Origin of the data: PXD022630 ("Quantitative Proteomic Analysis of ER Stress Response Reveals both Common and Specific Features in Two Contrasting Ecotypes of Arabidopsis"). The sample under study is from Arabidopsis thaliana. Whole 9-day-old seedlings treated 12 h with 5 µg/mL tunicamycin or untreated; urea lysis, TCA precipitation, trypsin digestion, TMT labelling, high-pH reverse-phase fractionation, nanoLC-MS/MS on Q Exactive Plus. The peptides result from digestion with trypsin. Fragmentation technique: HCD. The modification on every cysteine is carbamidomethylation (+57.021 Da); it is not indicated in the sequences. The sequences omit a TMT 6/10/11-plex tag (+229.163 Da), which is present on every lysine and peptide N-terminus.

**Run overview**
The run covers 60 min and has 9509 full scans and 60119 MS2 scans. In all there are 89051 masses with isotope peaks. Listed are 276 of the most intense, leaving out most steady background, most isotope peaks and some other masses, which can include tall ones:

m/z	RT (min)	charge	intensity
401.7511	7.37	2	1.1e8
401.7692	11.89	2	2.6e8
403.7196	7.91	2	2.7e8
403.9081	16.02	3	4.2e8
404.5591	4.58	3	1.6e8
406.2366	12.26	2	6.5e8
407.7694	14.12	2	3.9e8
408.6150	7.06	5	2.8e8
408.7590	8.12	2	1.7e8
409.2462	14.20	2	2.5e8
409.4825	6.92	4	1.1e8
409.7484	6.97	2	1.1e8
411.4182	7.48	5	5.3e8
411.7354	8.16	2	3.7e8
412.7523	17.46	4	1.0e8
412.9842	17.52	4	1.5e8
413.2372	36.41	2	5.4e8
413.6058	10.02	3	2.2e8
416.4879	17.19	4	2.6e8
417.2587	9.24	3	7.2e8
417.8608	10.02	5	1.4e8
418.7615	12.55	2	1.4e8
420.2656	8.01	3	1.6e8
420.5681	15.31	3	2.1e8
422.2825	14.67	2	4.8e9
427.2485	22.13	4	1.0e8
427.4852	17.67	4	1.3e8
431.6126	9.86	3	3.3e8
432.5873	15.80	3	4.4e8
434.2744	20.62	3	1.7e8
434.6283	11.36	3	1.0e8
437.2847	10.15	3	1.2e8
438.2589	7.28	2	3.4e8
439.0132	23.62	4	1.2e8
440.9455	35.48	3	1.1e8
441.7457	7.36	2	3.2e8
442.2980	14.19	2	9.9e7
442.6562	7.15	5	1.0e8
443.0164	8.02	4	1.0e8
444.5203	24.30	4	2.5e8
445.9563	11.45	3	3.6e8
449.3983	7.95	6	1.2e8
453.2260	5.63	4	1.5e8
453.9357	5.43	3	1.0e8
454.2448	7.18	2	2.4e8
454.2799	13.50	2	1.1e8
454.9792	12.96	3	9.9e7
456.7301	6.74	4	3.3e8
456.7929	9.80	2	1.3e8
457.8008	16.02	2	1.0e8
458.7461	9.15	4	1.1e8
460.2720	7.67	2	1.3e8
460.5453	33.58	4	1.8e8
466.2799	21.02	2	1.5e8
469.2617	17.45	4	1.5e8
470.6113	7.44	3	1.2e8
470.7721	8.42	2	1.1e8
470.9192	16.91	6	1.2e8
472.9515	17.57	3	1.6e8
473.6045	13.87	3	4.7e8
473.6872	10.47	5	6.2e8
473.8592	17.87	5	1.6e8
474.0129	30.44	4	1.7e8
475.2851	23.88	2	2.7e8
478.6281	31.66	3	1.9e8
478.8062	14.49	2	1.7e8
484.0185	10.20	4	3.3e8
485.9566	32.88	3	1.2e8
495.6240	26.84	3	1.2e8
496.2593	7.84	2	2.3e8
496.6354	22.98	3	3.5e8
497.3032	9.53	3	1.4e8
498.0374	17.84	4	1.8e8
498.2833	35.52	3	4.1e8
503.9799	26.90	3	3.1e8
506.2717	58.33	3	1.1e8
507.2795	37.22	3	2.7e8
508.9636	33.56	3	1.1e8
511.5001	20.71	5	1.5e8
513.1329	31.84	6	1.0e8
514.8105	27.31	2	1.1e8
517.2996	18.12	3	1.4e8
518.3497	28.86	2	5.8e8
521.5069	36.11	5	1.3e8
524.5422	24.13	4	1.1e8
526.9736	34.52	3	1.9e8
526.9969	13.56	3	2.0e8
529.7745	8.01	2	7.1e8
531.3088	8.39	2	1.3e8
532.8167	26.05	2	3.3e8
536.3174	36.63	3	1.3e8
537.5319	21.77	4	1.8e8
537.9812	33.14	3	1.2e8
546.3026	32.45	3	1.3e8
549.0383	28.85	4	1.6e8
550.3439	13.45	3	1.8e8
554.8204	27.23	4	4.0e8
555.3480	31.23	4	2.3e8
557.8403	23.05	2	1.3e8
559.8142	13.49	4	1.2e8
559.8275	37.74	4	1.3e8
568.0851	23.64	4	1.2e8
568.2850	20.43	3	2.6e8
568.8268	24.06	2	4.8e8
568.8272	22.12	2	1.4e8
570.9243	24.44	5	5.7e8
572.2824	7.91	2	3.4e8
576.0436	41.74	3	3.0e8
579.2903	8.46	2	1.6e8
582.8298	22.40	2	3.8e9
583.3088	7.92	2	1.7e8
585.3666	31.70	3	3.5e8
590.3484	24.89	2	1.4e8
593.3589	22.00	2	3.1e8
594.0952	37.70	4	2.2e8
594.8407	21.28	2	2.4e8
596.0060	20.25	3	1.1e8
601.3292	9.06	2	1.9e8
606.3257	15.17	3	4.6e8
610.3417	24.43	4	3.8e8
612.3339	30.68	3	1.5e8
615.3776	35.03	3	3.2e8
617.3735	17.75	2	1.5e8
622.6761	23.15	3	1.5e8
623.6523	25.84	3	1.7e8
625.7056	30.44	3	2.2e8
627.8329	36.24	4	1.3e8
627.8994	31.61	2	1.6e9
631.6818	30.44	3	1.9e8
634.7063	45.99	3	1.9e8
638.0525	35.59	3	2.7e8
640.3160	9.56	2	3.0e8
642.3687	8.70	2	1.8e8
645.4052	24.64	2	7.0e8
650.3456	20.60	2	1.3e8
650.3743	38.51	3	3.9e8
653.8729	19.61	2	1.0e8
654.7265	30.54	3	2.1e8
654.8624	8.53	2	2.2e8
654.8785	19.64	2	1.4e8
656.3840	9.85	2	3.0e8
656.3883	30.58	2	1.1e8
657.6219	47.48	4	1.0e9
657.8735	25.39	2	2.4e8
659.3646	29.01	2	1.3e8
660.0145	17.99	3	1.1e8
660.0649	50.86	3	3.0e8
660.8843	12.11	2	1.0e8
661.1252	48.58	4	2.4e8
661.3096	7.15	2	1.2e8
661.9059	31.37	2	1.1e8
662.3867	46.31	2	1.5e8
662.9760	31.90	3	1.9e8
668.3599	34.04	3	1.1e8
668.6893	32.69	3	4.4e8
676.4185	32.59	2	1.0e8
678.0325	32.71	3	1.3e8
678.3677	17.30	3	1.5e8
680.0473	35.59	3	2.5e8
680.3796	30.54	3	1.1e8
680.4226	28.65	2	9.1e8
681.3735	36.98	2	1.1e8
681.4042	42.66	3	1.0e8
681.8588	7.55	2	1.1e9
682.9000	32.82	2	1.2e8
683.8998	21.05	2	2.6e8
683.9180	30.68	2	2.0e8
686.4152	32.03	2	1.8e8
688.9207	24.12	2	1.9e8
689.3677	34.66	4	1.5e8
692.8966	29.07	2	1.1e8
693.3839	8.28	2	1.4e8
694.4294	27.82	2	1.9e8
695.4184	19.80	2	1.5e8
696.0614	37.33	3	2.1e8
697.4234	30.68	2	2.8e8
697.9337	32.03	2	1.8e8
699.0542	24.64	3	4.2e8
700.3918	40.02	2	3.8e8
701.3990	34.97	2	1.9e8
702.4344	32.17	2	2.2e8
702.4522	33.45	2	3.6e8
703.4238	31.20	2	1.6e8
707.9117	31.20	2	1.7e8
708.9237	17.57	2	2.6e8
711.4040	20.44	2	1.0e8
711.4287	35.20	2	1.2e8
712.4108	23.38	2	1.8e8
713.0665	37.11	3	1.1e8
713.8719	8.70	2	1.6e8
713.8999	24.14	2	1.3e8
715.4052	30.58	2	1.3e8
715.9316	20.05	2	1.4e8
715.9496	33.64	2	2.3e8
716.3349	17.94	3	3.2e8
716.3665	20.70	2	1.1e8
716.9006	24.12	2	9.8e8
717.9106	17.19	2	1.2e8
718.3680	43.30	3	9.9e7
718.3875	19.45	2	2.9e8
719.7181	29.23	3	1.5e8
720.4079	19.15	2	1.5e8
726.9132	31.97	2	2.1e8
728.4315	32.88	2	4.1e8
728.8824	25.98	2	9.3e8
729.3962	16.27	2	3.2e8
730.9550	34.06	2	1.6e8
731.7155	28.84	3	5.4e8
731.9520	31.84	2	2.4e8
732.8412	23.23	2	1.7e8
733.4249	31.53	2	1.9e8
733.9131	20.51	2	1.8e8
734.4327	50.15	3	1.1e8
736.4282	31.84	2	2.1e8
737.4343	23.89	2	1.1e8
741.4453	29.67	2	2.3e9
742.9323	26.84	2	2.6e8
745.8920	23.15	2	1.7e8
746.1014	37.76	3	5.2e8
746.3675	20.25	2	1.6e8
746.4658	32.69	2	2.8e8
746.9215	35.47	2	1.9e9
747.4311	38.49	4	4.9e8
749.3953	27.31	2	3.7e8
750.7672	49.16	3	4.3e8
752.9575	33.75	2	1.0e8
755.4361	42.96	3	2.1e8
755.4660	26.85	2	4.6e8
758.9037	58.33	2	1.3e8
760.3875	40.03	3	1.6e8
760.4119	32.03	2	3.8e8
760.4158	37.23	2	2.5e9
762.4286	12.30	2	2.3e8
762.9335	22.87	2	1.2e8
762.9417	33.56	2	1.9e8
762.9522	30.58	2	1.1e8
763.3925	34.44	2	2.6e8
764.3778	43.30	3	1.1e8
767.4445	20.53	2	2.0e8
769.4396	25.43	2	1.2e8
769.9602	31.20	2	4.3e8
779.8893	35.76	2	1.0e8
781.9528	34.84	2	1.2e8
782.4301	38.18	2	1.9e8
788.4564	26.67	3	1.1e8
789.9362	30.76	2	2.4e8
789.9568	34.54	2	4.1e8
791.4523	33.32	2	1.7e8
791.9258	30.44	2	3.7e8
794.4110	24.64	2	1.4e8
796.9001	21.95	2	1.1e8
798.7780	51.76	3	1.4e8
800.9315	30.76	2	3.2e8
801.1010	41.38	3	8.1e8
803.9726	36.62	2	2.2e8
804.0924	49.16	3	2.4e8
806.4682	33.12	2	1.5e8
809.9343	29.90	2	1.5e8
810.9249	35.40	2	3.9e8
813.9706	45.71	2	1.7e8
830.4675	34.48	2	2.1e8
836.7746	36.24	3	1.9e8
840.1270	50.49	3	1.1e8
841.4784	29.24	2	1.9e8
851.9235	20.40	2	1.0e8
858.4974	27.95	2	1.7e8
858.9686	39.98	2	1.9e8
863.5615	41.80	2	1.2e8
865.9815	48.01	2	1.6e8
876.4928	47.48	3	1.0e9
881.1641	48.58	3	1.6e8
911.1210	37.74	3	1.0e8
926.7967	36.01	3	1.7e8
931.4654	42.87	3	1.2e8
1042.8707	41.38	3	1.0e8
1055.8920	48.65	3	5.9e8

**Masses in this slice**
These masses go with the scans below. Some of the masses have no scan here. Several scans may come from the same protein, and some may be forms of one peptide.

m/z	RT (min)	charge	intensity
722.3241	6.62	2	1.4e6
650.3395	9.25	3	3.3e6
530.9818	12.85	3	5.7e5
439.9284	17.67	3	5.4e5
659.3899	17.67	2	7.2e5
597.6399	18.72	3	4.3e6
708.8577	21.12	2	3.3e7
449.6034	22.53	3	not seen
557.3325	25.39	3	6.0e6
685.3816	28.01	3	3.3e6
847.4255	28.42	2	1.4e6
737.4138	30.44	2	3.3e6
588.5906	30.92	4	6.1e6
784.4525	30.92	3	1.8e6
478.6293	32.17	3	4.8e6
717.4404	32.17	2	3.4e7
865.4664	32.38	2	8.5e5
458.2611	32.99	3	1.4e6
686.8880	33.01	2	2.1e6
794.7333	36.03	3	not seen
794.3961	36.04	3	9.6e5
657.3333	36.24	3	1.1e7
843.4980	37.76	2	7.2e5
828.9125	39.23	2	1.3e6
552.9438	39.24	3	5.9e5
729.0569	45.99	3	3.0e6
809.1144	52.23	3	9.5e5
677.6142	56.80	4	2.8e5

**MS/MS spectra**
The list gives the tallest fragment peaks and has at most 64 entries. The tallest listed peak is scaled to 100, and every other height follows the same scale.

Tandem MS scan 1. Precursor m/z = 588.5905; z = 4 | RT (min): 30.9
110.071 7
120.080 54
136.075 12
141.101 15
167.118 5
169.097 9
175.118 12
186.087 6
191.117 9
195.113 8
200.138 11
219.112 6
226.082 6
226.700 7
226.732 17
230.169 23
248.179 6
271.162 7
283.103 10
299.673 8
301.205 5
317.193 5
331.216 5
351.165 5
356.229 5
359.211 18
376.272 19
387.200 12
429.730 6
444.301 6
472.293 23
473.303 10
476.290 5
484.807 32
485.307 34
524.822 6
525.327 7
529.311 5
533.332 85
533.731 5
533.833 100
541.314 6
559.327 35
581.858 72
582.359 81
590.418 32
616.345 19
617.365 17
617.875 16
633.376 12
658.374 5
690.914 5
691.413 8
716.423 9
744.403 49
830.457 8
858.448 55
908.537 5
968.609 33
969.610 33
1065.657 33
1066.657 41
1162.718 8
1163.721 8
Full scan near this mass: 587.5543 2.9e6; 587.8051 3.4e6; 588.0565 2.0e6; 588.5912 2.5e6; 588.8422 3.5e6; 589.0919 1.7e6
Match: EISGQNIFAPPPEIKPR, probability 0.99
Protein: N-lysine methyltransferase (At1g78150, F4IA48)
Ion assignments: 533.833 = y7^2+ iso1, 533.332 = y7^2+, 582.359 = y8^2+ iso1, 581.858 = y8^2+, 858.448 = b6, 120.080 = imm(F), 744.403 = b5, 1066.657 = y7 iso1, 559.327 = b3, 485.307 = y6^2+ iso1, 969.610 = y6 iso1, 968.609 = y6, 1065.657 = y7, 484.807 = y6^2+, 230.169 = intact tag, 472.293 = b2, 616.345 = b4, 359.211 = b1, 141.101 = AP-CO internal, 175.118 = y1, 473.303 = b2 iso1, 169.097 = AP internal, 191.117 = FA-CO internal, 830.457 = a6, 1163.721 = y8 iso1, 691.413 = y10^2+ iso1, 1162.718 = y8, 195.113 = PP internal, 525.327 = y7-NH3^2+ iso1, 186.087 = GQ internal, 444.301 = a2, 248.179 = y4^3+, 541.314 = b3-H2O, 524.822 = y7-NH3^2+, 219.112 = FA internal, 167.118 = PP-CO internal, 331.216 = a1, 476.290 = y6-NH3^2+, 690.914 = y10^2+

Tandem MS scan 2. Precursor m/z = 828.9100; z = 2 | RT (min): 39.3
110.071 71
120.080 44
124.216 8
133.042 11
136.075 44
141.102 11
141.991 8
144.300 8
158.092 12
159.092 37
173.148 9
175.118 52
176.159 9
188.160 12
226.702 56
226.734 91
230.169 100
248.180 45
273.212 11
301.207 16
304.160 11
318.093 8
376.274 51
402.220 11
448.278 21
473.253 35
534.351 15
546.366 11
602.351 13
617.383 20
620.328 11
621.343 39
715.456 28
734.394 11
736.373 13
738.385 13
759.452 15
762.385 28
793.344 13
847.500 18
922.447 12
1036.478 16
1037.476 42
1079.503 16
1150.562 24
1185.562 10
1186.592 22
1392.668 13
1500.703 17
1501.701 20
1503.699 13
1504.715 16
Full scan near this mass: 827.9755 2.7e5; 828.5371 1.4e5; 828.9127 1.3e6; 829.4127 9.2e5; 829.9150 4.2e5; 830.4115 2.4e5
Match: AGDFVSDDIWFR, probability 0.99
Protein: AP-2 complex subunit alpha-2 (ALPHAC-AD, Q8LPK4) (or a close relative)
Ion assignments: 230.169 = intact tag, 175.118 = y1, 120.080 = imm(F), 621.343 = y4, 159.092 = imm(W), 473.253 = b3, 1036.478 = b8, 301.207 = b1, 736.373 = y5, 158.092 = y1-NH3, 620.328 = b4, 273.212 = a1, 318.093 = SDD internal

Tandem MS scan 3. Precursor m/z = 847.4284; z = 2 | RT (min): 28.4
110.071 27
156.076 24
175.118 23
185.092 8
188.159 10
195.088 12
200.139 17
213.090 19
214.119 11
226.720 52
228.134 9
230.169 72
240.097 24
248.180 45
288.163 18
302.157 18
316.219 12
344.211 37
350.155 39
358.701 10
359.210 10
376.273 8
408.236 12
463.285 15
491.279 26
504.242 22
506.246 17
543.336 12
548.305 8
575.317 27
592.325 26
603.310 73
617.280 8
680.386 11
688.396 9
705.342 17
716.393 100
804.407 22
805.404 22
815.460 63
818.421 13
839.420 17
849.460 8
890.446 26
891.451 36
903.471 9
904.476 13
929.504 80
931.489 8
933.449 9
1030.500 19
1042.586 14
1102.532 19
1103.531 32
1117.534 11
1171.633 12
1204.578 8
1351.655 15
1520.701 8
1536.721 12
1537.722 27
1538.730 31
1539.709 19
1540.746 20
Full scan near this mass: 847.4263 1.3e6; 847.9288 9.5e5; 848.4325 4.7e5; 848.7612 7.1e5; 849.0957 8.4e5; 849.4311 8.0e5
Match: NFTPDVLNNMSGR, probability 0.99
Protein: Ubiquitin carboxyl-terminal hydrolase 24 (UBP24, Q9FPS3)
Ion assignments: 230.169 = intact tag, 344.211 = b1, 491.279 = b2, 890.446 = y8, 592.325 = b3, 175.118 = y1, 805.404 = b5 iso1, 804.407 = b5, 1102.532 = y10, 463.285 = a2, 316.219 = a1, 903.471 = b6

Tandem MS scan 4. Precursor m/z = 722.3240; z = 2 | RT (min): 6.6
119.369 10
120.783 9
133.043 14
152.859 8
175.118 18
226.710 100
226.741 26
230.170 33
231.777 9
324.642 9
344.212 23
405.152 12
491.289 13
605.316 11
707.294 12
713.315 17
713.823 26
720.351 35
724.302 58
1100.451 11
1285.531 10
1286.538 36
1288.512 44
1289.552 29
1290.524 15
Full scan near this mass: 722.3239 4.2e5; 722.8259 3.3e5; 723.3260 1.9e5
Match: NFNDQSSCSR, probability 0.99
Protein: Xyloglucan endotransglucosylase/hydrolase protein 14 (XTH14, Q9ZSU4)
Ion assignments: 724.302 = y6, 720.351 = b4, 230.170 = intact tag, 713.823 = precursor-NH3^2+, 344.212 = b1, 175.118 = y1, 713.315 = precursor-H2O^2+, 133.043 = imm(C(cam)), 491.289 = b2, 405.152 = y3-NH3, 605.316 = b3, 1100.451 = y9

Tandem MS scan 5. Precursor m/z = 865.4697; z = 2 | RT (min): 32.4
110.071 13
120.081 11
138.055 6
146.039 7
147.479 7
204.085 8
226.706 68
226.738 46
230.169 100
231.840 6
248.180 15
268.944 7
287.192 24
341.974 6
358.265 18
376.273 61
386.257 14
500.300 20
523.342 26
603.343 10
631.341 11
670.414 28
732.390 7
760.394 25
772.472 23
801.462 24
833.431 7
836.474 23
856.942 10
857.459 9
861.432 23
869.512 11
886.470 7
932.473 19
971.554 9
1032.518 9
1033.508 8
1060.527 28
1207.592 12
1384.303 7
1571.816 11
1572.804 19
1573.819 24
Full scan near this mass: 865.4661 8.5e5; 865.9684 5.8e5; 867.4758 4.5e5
Match: GVNMETAQFFK, probability 0.99
Protein: V-type proton ATPase subunit B3 (VHA-B3, Q8W4E2) (or a close relative)
Ion assignments: 230.169 = intact tag, 376.273 = y1, 1060.527 = b8, 670.414 = y3, 523.342 = y2, 760.394 = b5, 287.192 = b1, 861.432 = b6, 500.300 = b3, 932.473 = b7, 358.265 = a2, 386.257 = b2, 1207.592 = b9, 120.081 = imm(F), 869.512 = y5, 631.341 = b4, 856.942 = precursor-NH3^2+, 603.343 = a4, 1032.518 = a8, 1033.508 = a8 iso1, 732.390 = a5, 833.431 = a6

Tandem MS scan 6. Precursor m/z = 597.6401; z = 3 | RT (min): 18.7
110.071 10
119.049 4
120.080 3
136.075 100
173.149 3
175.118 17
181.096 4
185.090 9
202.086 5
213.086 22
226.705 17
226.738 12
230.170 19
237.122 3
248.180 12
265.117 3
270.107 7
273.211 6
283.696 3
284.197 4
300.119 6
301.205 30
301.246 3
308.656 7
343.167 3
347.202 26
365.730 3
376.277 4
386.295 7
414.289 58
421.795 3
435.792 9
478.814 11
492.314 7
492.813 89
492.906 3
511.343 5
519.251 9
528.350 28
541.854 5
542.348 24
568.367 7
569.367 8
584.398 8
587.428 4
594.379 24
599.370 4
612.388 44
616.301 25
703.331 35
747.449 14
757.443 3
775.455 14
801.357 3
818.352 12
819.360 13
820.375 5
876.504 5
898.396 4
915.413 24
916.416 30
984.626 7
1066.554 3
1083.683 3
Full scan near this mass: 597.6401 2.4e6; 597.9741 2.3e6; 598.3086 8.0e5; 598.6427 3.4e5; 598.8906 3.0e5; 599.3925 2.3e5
Match: ALPTYTPDSPGDATR, probability 0.99
Protein: Transketolase-2, chloroplastic (TKL-2, F4IW47)
Ion assignments: 136.075 = imm(Y), 414.289 = b2, 612.388 = b4, 703.331 = y7, 301.205 = b1, 347.202 = y3, 616.301 = y6, 594.379 = b4-H2O, 915.413 = y9, 213.086 = PD internal, 230.170 = intact tag, 175.118 = y1, 747.449 = a5, 775.455 = b5, 819.360 = y8 iso1, 818.352 = y8, 185.090 = SP internal, 519.251 = y5, 584.398 = a4, 308.656 = y6^2+, 270.107 = PGD internal, 386.295 = a2, 300.119 = PDS internal, 273.211 = a1, 820.375 = y8 iso2, 876.504 = b6, 511.343 = b3, 898.396 = y9-NH3, 237.122 = TY-CO internal, 343.167 = y7-H2O^2+, 757.443 = b5-H2O, 265.117 = TY internal

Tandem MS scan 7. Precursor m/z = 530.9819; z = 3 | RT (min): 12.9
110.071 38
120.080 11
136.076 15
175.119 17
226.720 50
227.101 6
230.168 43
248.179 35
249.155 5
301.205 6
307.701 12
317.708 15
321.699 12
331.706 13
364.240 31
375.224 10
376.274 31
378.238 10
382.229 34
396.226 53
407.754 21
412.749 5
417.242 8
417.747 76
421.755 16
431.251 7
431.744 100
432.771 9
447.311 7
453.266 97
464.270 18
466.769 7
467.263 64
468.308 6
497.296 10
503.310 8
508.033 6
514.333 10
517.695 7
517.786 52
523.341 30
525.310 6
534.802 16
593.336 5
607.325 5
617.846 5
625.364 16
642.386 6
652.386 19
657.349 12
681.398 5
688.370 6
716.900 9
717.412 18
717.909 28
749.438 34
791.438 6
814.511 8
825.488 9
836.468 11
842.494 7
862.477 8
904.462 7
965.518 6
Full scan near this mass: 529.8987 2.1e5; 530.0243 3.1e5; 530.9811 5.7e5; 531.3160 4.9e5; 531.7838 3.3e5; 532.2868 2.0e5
Match: RQQLSPEFK, probability 0.99
Protein: Glutathione S-transferase T3 (GSTT3, Q9FHE1) (or a close relative)
Ion assignments: 230.168 = intact tag, 749.438 = y4, 376.274 = y1, 523.341 = y2, 652.386 = y3, 421.755 = b5^2+, 534.802 = b7^2+, 625.364 = b3-NH3, 321.699 = b3^2+, 836.468 = y5, 120.080 = imm(F), 514.333 = b2, 375.224 = y4^2+, 378.238 = b4^2+, 497.296 = b2-NH3, 814.511 = a5, 466.769 = y6-NH3^2+, 842.494 = b5, 525.310 = precursor-NH3^3+, 642.386 = b3, 412.749 = b5-H2O^2+, 249.155 = b2-NH3^2+

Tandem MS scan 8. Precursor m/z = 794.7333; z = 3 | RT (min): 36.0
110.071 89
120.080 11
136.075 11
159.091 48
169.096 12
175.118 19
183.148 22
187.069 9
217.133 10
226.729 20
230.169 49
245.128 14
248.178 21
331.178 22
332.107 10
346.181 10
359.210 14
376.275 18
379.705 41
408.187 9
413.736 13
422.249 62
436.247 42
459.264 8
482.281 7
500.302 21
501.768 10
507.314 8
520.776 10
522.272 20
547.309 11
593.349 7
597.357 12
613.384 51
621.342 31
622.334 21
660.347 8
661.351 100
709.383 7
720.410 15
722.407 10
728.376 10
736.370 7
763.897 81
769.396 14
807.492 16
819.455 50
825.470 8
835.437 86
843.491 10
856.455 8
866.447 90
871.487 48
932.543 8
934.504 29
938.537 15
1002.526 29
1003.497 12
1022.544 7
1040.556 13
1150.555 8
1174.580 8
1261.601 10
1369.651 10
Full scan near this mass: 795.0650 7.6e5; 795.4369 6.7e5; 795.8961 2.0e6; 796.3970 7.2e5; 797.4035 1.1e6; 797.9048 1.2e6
Match: EYVVDVWSGNHPFYLGNR at M+1, probability 0.99
Protein: Large ribosomal subunit protein bL31c (RPL31, Q9FWS4)
Ion assignments: 866.447 = y7, 110.071 = imm(H), 835.437 = b5, 230.169 = intact tag, 159.091 = imm(W), 621.342 = b3, 934.504 = b6, 622.334 = b3 iso1, 522.272 = b2, 175.118 = y1, 720.410 = b4, 769.396 = y6, 359.210 = b1, 1003.497 = y8, 136.075 = imm(Y), 120.080 = imm(F), 1261.601 = y11, 346.181 = y3, 408.187 = PFY internal, 1174.580 = y10, 459.264 = y4, 593.349 = a3

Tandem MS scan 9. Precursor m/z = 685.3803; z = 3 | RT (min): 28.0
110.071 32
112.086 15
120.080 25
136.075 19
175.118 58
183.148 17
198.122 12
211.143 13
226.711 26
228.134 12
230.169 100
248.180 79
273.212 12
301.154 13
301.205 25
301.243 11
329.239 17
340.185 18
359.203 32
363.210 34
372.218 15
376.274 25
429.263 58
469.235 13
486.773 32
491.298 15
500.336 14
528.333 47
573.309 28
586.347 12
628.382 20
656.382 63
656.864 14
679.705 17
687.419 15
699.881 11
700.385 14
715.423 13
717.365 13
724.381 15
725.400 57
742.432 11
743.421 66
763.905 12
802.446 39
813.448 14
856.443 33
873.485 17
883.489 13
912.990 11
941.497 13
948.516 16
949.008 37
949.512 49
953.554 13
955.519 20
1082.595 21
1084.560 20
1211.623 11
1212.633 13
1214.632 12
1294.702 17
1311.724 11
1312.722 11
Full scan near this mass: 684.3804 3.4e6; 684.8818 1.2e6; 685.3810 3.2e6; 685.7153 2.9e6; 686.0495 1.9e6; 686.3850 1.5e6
Match: AQVQSPLEVMNIRPSR, probability 0.99
Protein: AP-2 complex subunit alpha-2 (ALPHAC-AD, Q8LPK4) (or a close relative)
Ion assignments: 230.169 = intact tag, 743.421 = b5, 656.382 = b4, 429.263 = b2, 175.118 = y1, 725.400 = b5-H2O, 528.333 = b3, 363.210 = y6-NH3^2+, 856.443 = y7-NH3, 359.203 = y3, 486.773 = y8^2+, 301.205 = b1, 1082.595 = b8, 628.382 = y5, 955.519 = y8-NH3, 1084.560 = y9-NH3, 340.185 = PLE internal, 679.705 = precursor-NH3^3+, 183.148 = PL-CO internal, 873.485 = y7, 1294.702 = b10-H2O, 112.086 = imm(R-NH3), 813.448 = y14^2+, 700.385 = y12^2+ iso1, 500.336 = a3, 953.554 = b7, 211.143 = PL internal, 715.423 = a5, 228.134 = QV internal, 1214.632 = y10, 273.212 = a1, 763.905 = y13^2+, 1312.722 = b10, 742.432 = y6, 699.881 = y12^2+, 1311.724 = y11

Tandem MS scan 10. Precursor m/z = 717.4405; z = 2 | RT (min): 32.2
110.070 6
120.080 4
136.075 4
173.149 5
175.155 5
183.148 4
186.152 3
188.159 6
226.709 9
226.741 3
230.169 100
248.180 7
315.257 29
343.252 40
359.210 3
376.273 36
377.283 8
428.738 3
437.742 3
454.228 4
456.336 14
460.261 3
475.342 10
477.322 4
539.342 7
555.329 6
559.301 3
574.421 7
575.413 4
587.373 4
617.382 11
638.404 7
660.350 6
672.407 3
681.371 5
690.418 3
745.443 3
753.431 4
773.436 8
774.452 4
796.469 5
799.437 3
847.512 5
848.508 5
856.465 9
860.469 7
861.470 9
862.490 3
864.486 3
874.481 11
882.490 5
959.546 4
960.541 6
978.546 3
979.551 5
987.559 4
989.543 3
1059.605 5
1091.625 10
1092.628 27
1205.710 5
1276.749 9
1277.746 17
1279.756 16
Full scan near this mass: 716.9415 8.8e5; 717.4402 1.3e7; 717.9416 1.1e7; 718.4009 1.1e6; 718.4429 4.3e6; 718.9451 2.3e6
Match: ILMGTDVVK, probability 0.98
Protein: AP-2 complex subunit alpha-2 (ALPHAC-AD, Q8LPK4) (or a close relative)
Ion assignments: 230.169 = intact tag, 343.252 = b1, 376.273 = y1, 315.257 = a1, 456.336 = b2, 1091.625 = y8, 475.342 = y2, 377.283 = y1 iso1, 860.469 = b6, 960.541 = y7-H2O, 847.512 = y6, 959.546 = b7, 587.373 = b3, 672.407 = y4-NH3, 978.546 = y7, 745.443 = b5

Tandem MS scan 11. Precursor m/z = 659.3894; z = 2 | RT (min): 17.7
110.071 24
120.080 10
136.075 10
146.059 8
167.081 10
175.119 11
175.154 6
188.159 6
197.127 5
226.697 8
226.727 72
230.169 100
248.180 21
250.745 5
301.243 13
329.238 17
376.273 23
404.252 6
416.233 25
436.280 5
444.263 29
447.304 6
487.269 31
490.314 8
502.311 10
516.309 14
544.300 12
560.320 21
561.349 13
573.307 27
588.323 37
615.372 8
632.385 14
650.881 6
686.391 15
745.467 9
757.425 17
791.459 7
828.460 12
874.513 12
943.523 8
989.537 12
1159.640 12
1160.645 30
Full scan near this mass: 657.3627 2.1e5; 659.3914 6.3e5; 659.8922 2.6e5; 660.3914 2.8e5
Match: VDELAANK, probability 0.99
Protein: DEAD-box ATP-dependent RNA helicase 40 (RH40, Q9SQV1)
Ion assignments: 230.169 = intact tag, 444.263 = b2, 573.307 = b3, 376.273 = y1, 329.238 = b1, 757.425 = b5, 686.391 = b4, 632.385 = y4, 561.349 = y3, 301.243 = a1, 874.513 = y6, 989.537 = y7, 828.460 = b6, 745.467 = y5, 490.314 = y2, 615.372 = y4-NH3, 650.881 = precursor-NH3^2+

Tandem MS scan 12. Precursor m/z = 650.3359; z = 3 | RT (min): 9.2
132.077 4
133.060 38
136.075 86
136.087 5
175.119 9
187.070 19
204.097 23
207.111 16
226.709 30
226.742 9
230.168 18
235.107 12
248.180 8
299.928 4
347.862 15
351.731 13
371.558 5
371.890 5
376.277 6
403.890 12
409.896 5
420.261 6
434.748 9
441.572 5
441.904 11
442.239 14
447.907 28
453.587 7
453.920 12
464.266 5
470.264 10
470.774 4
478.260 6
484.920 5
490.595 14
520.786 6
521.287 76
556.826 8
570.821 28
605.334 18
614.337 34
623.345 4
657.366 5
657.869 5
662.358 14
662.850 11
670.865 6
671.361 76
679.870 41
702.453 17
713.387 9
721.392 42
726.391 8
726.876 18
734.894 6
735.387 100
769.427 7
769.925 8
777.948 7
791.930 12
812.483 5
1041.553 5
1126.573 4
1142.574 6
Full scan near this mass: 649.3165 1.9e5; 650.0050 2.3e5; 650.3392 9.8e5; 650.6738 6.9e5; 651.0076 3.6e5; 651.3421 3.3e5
Match: KDHSDVSNQLYAN, probability 0.90
Protein: V-type proton ATPase subunit B3 (VHA-B3, Q8W4E2) (or a close relative)
Ion assignments: 735.387 = b9^2+, 136.075 = imm(Y), 671.361 = b8^2+, 521.287 = b5^2+, 133.060 = y1, 614.337 = b7^2+, 570.821 = b6^2+, 204.097 = y2, 187.070 = y2-NH3, 605.334 = b7-H2O^2+, 230.168 = intact tag, 726.876 = b9-NH3^2+, 702.453 = b2, 207.111 = YA-CO internal, 662.358 = b8-H2O^2+, 351.731 = b2^2+, 235.107 = YA internal, 791.930 = b10^2+, 662.850 = b8-NH3^2+, 420.261 = b3^2+

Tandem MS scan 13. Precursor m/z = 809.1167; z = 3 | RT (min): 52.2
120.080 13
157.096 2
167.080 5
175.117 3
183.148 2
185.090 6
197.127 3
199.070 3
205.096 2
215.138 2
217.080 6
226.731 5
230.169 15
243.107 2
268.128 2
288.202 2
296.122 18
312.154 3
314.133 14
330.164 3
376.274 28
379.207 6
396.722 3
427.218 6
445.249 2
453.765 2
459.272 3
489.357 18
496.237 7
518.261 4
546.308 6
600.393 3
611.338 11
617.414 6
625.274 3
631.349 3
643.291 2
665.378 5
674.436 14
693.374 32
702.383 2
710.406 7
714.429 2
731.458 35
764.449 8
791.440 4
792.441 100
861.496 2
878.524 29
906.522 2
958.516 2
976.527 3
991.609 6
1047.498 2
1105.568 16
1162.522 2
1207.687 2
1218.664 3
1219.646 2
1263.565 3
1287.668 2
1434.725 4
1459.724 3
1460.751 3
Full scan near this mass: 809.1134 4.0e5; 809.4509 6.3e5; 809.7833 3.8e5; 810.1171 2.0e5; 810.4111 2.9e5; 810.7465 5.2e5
Match: TQSFVPSELSEIFGGQLK, probability 0.99
Protein: Ubiquitin carboxyl-terminal hydrolase 24 (UBP24, Q9FPS3)
Ion assignments: 792.441 = b5, 731.458 = y5, 693.374 = b4, 878.524 = y6, 376.274 = y1, 489.357 = y2, 296.122 = PSE-H2O internal, 1105.568 = b8, 230.169 = intact tag, 314.133 = PSE internal, 674.436 = y4, 120.080 = imm(F), 764.449 = a5, 546.308 = b3, 991.609 = y7, 617.414 = y3, 427.218 = PSEL internal, 217.080 = SE internal, 185.090 = PS internal, 167.080 = PS-H2O internal, 665.378 = a4, 1434.725 = b11, 199.070 = SE-H2O internal, 976.527 = b7, 312.154 = SEL-H2O internal, 600.393 = y3-NH3, 197.127 = VP internal, 330.164 = SEL internal, 459.272 = b2, 643.291 = PSELSE internal, 205.096 = FG internal, 714.429 = y5-NH3, 1207.687 = y9, 157.096 = PS-CO internal, 243.107 = GGQ internal, 861.496 = y6-NH3, 1287.668 = b10-H2O, 958.516 = b7-H2O

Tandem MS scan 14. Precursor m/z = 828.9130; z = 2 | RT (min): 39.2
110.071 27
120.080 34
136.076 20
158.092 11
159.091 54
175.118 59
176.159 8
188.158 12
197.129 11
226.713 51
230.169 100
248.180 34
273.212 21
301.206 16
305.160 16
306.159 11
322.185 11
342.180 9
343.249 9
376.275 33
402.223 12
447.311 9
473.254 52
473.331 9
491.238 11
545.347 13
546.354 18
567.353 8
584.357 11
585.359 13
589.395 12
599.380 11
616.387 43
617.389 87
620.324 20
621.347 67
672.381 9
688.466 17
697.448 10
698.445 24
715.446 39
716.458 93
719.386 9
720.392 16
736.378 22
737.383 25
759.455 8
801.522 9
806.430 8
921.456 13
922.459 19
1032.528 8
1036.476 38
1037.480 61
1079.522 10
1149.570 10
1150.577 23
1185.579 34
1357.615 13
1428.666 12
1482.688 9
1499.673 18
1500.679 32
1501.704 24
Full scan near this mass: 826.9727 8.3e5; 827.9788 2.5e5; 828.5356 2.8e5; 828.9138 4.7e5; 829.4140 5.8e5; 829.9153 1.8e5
Same precursor as scan 2 and at about the same time. The peaks in common include scan 2's b1, b3, b4, b8, y1, y4 and y5.
Match: AGDFVSDDIWFR, probability 0.99
Protein: AP-2 complex subunit alpha-2 (ALPHAC-AD, Q8LPK4) (or a close relative)
Ion assignments: 230.169 = intact tag, 621.347 = y4, 1037.480 = y8, 175.118 = y1, 159.091 = imm(W), 473.254 = b3, 1036.476 = b8, 120.080 = imm(F), 736.378 = y5, 273.212 = a1, 620.324 = b4, 305.160 = y2-NH3, 301.206 = b1, 921.456 = b7, 158.092 = y1-NH3, 322.185 = y2, 491.238 = y3-NH3, 1149.570 = b9, 1482.688 = b11, 719.386 = b5, 806.430 = b6

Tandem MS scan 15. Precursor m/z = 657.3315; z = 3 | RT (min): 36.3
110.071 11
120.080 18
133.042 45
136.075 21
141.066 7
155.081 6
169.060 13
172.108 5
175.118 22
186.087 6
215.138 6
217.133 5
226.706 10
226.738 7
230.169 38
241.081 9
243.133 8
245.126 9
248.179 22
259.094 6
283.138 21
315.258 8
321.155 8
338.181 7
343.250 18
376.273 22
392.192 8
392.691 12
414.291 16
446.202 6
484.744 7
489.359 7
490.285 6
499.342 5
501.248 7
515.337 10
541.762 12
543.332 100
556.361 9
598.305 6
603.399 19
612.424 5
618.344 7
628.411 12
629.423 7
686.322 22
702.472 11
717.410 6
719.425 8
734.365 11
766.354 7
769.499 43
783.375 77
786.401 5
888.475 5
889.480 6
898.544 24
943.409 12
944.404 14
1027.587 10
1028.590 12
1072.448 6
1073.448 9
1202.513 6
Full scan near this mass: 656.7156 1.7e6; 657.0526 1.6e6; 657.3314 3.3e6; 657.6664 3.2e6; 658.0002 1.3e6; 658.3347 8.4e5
Match: LAEILEECPGQYYR, probability 0.99
Protein: hypothetical protein (AT9943_LOCUS8707, A0A7G2EDV1)
Ion assignments: 543.332 = b3, 783.375 = y6, 133.042 = imm(C(cam)), 769.499 = b5, 230.169 = intact tag, 898.544 = b6, 175.118 = y1, 686.322 = y5, 283.138 = PGQ internal, 136.075 = imm(Y), 343.250 = b1, 414.291 = b2, 944.404 = y7 iso1, 943.409 = y7, 1028.590 = b7 iso1, 1027.587 = b7, 515.337 = a3, 241.081 = EE-H2O internal, 392.192 = y6^2+, 243.133 = EI internal, 321.155 = y2-NH3, 315.258 = a1, 338.181 = y2, 766.354 = y6-NH3, 501.248 = y3, 215.138 = EI-CO internal, 446.202 = PGQY internal, 259.094 = EE internal, 186.087 = GQ internal, 1072.448 = y8, 155.081 = PG internal

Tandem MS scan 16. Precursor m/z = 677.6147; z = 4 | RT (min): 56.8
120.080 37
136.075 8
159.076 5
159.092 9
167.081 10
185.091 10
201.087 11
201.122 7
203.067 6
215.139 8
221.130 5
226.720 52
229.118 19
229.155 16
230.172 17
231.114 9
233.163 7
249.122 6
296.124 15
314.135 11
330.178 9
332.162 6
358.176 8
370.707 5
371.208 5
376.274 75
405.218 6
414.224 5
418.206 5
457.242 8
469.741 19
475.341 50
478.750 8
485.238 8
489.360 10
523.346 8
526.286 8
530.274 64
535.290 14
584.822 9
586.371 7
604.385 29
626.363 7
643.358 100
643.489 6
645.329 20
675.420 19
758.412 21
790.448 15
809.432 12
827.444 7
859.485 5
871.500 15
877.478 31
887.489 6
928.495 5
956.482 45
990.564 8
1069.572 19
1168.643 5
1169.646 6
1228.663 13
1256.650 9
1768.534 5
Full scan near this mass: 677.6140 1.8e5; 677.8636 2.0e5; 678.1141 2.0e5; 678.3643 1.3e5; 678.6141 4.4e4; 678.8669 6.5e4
Match: unidentified

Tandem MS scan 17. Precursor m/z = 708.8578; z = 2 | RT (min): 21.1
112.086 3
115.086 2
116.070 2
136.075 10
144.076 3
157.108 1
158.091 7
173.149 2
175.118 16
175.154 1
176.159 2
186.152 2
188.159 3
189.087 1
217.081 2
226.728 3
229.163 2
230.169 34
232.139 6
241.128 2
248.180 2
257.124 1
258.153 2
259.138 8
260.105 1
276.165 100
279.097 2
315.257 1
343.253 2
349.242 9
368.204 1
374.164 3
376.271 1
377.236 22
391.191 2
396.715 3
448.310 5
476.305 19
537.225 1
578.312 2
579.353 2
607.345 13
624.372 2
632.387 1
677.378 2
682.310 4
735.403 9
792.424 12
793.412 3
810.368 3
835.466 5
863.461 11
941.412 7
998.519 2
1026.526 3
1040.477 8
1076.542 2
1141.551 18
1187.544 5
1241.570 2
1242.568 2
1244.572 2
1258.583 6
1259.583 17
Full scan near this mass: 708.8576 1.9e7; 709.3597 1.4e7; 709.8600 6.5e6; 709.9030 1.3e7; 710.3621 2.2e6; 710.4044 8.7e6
Match: FVMQGAYDTR, probability 0.99
Protein: V-type proton ATPase subunit B3 (VHA-B3, Q8W4E2) (or a close relative)
Ion assignments: 276.165 = y2, 230.169 = intact tag, 377.236 = b1, 476.305 = b2, 1141.551 = b8, 175.118 = y1, 607.345 = b3, 792.424 = b5, 863.461 = b6, 136.075 = imm(Y), 349.242 = a1, 735.403 = b4, 1040.477 = y9, 259.138 = y2-NH3, 941.412 = y8, 158.091 = y1-NH3, 448.310 = a2, 835.466 = a6, 682.310 = y6, 1026.526 = b7, 112.086 = imm(R-NH3), 810.368 = y7, 374.164 = y3-NH3, 258.153 = y2-H2O, 279.097 = YD internal, 579.353 = a3, 391.191 = y3, 998.519 = a7, 217.081 = DT internal, 189.087 = DT-CO internal, 257.124 = QGA internal, 157.108 = y1-H2O, 260.105 = MQ internal, 537.225 = y4-NH3

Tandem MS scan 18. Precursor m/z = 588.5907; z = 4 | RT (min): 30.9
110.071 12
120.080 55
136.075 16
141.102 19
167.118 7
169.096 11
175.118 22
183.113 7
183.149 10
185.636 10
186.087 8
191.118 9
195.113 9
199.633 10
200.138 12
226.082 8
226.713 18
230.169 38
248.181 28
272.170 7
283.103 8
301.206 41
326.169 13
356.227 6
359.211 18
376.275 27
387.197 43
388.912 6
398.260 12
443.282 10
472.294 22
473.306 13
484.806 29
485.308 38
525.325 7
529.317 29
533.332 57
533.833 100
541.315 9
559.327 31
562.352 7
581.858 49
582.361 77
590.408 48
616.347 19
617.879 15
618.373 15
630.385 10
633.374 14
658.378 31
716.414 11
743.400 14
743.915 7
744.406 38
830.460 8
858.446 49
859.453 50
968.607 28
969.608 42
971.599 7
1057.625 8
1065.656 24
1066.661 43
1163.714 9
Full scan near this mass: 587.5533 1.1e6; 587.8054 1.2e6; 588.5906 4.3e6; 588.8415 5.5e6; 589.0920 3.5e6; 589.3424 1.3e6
Same precursor as scan 1 and at about the same time. Shared peaks include that scan's b5, b6, y1, y6, y6^2+, y7, y7^2+ and y8^2+.
Match: EISGQNIFAPPPEIKPR, probability 0.99
Protein: N-lysine methyltransferase (At1g78150, F4IA48)
Ion assignments: 533.332 = y7^2+, 120.080 = imm(F), 859.453 = b6 iso1, 581.858 = y8^2+, 858.446 = b6, 230.169 = intact tag, 744.406 = b5, 559.327 = b3, 484.806 = y6^2+, 968.607 = y6, 1065.656 = y7, 472.294 = b2, 175.118 = y1, 616.347 = b4, 359.211 = b1, 716.414 = a5, 541.315 = b3-H2O, 830.460 = a6, 272.170 = y2

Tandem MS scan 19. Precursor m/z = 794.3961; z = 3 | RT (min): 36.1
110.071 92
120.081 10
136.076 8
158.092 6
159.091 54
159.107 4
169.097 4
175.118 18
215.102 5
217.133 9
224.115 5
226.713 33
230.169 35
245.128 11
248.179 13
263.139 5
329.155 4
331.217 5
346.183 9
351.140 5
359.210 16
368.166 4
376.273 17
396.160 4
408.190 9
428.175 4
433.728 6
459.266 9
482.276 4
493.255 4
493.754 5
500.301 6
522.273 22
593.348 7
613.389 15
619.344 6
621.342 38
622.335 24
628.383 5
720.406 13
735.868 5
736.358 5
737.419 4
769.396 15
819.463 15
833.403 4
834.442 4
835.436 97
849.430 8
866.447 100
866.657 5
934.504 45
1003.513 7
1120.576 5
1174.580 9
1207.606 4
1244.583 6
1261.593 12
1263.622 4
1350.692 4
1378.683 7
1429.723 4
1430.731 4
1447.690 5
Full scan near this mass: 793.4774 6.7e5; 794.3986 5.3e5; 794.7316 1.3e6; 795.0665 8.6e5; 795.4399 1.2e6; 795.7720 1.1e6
Match: EYVVDVWSGNHPFYLGNR, probability 0.99
Protein: Large ribosomal subunit protein bL31c (RPL31, Q9FWS4)
Ion assignments: 866.447 = y7, 835.436 = b5, 110.071 = imm(H), 159.091 = imm(W), 934.504 = b6, 621.342 = b3, 230.169 = intact tag, 622.335 = y5, 522.273 = b2, 175.118 = y1, 359.210 = b1, 769.396 = y6, 720.406 = b4, 1261.593 = y11, 245.128 = PF internal, 120.081 = imm(F), 408.190 = PFY internal, 1174.580 = y10, 217.133 = PF-CO internal, 459.266 = y4, 346.183 = y3, 849.430 = y7-NH3, 136.076 = imm(Y), 1003.513 = y8, 1378.683 = b10, 593.348 = a3, 1244.583 = y11-NH3, 433.728 = y7^2+, 158.092 = y1-NH3, 331.217 = a1, 215.102 = VD internal, 1120.576 = b7, 1447.690 = y12, 263.139 = YV internal, 1350.692 = a10, 329.155 = y3-NH3, 396.160 = SGNH internal, 1207.606 = b8

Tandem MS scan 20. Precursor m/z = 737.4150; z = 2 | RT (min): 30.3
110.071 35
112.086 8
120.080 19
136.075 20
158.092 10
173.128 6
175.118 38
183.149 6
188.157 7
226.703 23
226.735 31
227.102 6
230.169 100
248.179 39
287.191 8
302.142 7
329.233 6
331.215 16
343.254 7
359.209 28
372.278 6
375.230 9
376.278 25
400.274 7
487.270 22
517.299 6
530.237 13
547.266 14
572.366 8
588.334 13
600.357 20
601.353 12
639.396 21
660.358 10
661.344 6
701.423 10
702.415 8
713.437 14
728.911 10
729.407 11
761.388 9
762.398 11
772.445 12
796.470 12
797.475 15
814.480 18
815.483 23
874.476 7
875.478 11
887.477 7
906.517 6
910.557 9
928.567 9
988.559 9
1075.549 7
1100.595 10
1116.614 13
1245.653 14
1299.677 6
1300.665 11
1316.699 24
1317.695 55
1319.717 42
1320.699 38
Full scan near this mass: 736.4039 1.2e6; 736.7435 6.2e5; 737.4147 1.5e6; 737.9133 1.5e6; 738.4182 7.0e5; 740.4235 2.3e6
Match: EQLITIPMGSR, probability 0.99
Protein: AP-2 complex subunit alpha-2 (ALPHAC-AD, Q8LPK4)
Ion assignments: 230.169 = intact tag, 175.118 = y1, 359.209 = b1, 487.270 = b2, 600.357 = b3, 814.480 = b5, 331.215 = a1, 547.266 = y5, 713.437 = b4, 530.237 = y5-NH3, 601.353 = b3 iso1, 796.470 = b5-H2O, 729.407 = precursor-NH3^2+ iso1, 660.358 = y6, 158.092 = y1-NH3, 728.911 = precursor-NH3^2+, 910.557 = b6-NH3, 761.388 = y7, 112.086 = imm(R-NH3), 572.366 = a3, 874.476 = y8, 302.142 = y3-NH3

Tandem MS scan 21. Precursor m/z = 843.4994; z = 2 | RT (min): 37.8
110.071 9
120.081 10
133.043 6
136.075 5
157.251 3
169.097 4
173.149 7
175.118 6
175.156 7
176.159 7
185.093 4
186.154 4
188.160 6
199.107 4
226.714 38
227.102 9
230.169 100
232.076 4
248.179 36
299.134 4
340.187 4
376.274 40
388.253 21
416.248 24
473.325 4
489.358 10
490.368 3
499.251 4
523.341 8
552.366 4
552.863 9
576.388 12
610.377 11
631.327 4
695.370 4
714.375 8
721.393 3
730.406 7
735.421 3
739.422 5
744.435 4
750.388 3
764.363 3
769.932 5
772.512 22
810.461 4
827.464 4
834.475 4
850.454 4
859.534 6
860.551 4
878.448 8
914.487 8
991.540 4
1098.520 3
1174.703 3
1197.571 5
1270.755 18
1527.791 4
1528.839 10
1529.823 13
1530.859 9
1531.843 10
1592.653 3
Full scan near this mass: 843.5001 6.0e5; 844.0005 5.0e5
Match: WPSNLSPVSLK, probability 0.99
Protein: Gb|AAD20392.1 (Q9FGE0)
Ion assignments: 230.169 = intact tag, 376.274 = y1, 416.248 = b1, 772.512 = y5, 388.253 = a1, 1270.755 = y10, 576.388 = y3, 489.358 = y2, 714.375 = b4, 914.487 = b6, 859.534 = y6, 860.551 = y6 iso1, 499.251 = PSNLS internal, 299.134 = PSN internal, 827.464 = b5, 490.368 = y2 iso1

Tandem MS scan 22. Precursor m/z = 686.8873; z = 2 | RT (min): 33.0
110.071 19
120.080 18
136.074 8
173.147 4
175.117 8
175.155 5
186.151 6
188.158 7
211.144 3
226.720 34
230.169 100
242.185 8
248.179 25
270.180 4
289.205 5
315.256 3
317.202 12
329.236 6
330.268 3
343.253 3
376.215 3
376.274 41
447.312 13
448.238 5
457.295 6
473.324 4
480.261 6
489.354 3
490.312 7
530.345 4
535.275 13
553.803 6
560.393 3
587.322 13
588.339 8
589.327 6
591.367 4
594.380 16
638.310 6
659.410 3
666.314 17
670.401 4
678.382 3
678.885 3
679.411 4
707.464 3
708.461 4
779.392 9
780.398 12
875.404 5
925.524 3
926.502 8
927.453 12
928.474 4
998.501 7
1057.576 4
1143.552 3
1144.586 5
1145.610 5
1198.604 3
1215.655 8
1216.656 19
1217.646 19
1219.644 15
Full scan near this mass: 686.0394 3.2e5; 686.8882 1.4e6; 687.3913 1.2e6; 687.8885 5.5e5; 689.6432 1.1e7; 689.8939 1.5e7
Match: SMSMIFAK, probability 0.90
Protein: Ornithine transcarbamylase, chloroplastic (OTC, O50039)
Ion assignments: 230.169 = intact tag, 376.274 = y1, 120.080 = imm(F), 666.314 = b4, 594.380 = y3, 447.312 = y2, 535.275 = b3, 317.202 = b1, 779.392 = b5, 638.310 = a4, 289.205 = a1, 448.238 = b2, 707.464 = y4, 678.885 = precursor-NH3^2+ iso1, 925.524 = y6, 678.382 = precursor-NH3^2+

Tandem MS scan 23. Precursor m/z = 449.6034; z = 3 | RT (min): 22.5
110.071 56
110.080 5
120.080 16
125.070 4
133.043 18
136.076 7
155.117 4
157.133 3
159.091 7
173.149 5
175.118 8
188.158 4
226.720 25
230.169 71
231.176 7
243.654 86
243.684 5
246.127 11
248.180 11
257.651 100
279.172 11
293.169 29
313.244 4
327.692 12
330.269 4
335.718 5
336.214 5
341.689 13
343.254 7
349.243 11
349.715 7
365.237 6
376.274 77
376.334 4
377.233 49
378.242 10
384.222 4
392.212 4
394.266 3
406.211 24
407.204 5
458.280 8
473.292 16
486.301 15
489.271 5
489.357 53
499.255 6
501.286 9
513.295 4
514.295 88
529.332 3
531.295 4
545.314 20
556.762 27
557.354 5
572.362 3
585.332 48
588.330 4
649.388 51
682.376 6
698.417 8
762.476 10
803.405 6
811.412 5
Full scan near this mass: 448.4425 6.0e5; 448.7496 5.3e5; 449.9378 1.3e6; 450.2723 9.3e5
Match: FHALCLK, probability 0.99
Protein: AP-2 complex subunit alpha-2 (ALPHAC-AD, Q8LPK4) (or a close relative)
Ion assignments: 257.651 = b2^2+, 514.295 = b2, 376.274 = y1, 230.169 = intact tag, 110.071 = imm(H), 489.357 = y2, 649.388 = y3, 377.233 = b1, 585.332 = b3, 293.169 = b3^2+, 133.043 = imm(C(cam)), 120.080 = imm(F), 486.301 = a2, 349.243 = a1, 378.242 = b1 iso1, 762.476 = y4, 698.417 = b4, 349.715 = b4^2+, 231.176 = intact tag iso1

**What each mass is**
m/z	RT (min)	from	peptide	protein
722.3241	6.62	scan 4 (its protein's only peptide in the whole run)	NFNDQSSCSR	XTH14 (rests on one peptide)
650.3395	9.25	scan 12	KDHSDVSNQLYAN	VHA-B3 (or a close relative)
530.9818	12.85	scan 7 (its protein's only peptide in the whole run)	RQQLSPEFK	GSTT3 (or a close relative) (rests on one peptide)
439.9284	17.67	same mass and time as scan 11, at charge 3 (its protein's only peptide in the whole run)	VDELAANK	RH40 (rests on one peptide)
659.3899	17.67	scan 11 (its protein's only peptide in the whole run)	VDELAANK	RH40 (rests on one peptide)
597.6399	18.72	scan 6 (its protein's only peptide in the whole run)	ALPTYTPDSPGDATR	TKL-2 (rests on one peptide)
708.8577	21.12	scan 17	FVMQGAYDTR	VHA-B3 (or a close relative)
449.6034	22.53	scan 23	FHALCLK	ALPHAC-AD (or a close relative)
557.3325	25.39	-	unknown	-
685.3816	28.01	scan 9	AQVQSPLEVMNIRPSR	ALPHAC-AD (or a close relative)
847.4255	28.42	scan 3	NFTPDVLNNMSGR	UBP24
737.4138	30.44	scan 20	EQLITIPMGSR	ALPHAC-AD
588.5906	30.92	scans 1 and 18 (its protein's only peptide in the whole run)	EISGQNIFAPPPEIKPR	N-lysine methyltransferase (F4IA48) (rests on one peptide)
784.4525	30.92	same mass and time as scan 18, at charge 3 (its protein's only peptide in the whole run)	EISGQNIFAPPPEIKPR	N-lysine methyltransferase (F4IA48) (rests on one peptide)
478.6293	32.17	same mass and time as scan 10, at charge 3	ILMGTDVVK	ALPHAC-AD (or a close relative)
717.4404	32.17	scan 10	ILMGTDVVK	ALPHAC-AD (or a close relative)
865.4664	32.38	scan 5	GVNMETAQFFK	VHA-B3 (or a close relative)
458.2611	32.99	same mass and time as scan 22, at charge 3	SMSMIFAK	OTC
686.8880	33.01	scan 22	SMSMIFAK	OTC
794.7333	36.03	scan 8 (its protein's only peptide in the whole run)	EYVVDVWSGNHPFYLGNR at M+1	RPL31 (rests on one peptide)
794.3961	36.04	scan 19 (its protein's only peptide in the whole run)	EYVVDVWSGNHPFYLGNR	RPL31 (rests on one peptide)
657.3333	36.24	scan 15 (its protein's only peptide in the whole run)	LAEILEECPGQYYR	hypothetical protein (A0A7G2EDV1) (rests on one peptide)
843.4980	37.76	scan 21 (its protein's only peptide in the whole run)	WPSNLSPVSLK	Gb|AAD20392.1 (Q9FGE0) (rests on one peptide)
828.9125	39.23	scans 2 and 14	AGDFVSDDIWFR	ALPHAC-AD (or a close relative)
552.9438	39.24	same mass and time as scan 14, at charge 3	AGDFVSDDIWFR	ALPHAC-AD (or a close relative)
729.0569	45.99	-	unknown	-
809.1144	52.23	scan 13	TQSFVPSELSEIFGGQLK	UBP24
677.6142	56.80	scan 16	unknown	-

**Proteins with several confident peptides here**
- Scans 2, 9, 10, 14, 20 and 23: 5 peptides of AP-2 complex subunit alpha-2 (ALPHAC-AD, Q8LPK4). These scans cover residues 280-288, 442-453, 740-746, 812-827 and 969-979 of its 1013 residues. 4 of the peptides could also come from a close relative.
- Scans 3 and 13: 2 peptides of Ubiquitin carboxyl-terminal hydrolase 24 (UBP24, Q9FPS3). These scans cover residues 283-295 and 358-375 of its 551 residues.
- Scans 5, 12 and 17: 3 peptides of V-type proton ATPase subunit B3 (VHA-B3, Q8W4E2). These scans cover residues 212-222, 390-402 and 439-448 of its 487 residues. Each could also come from a close relative.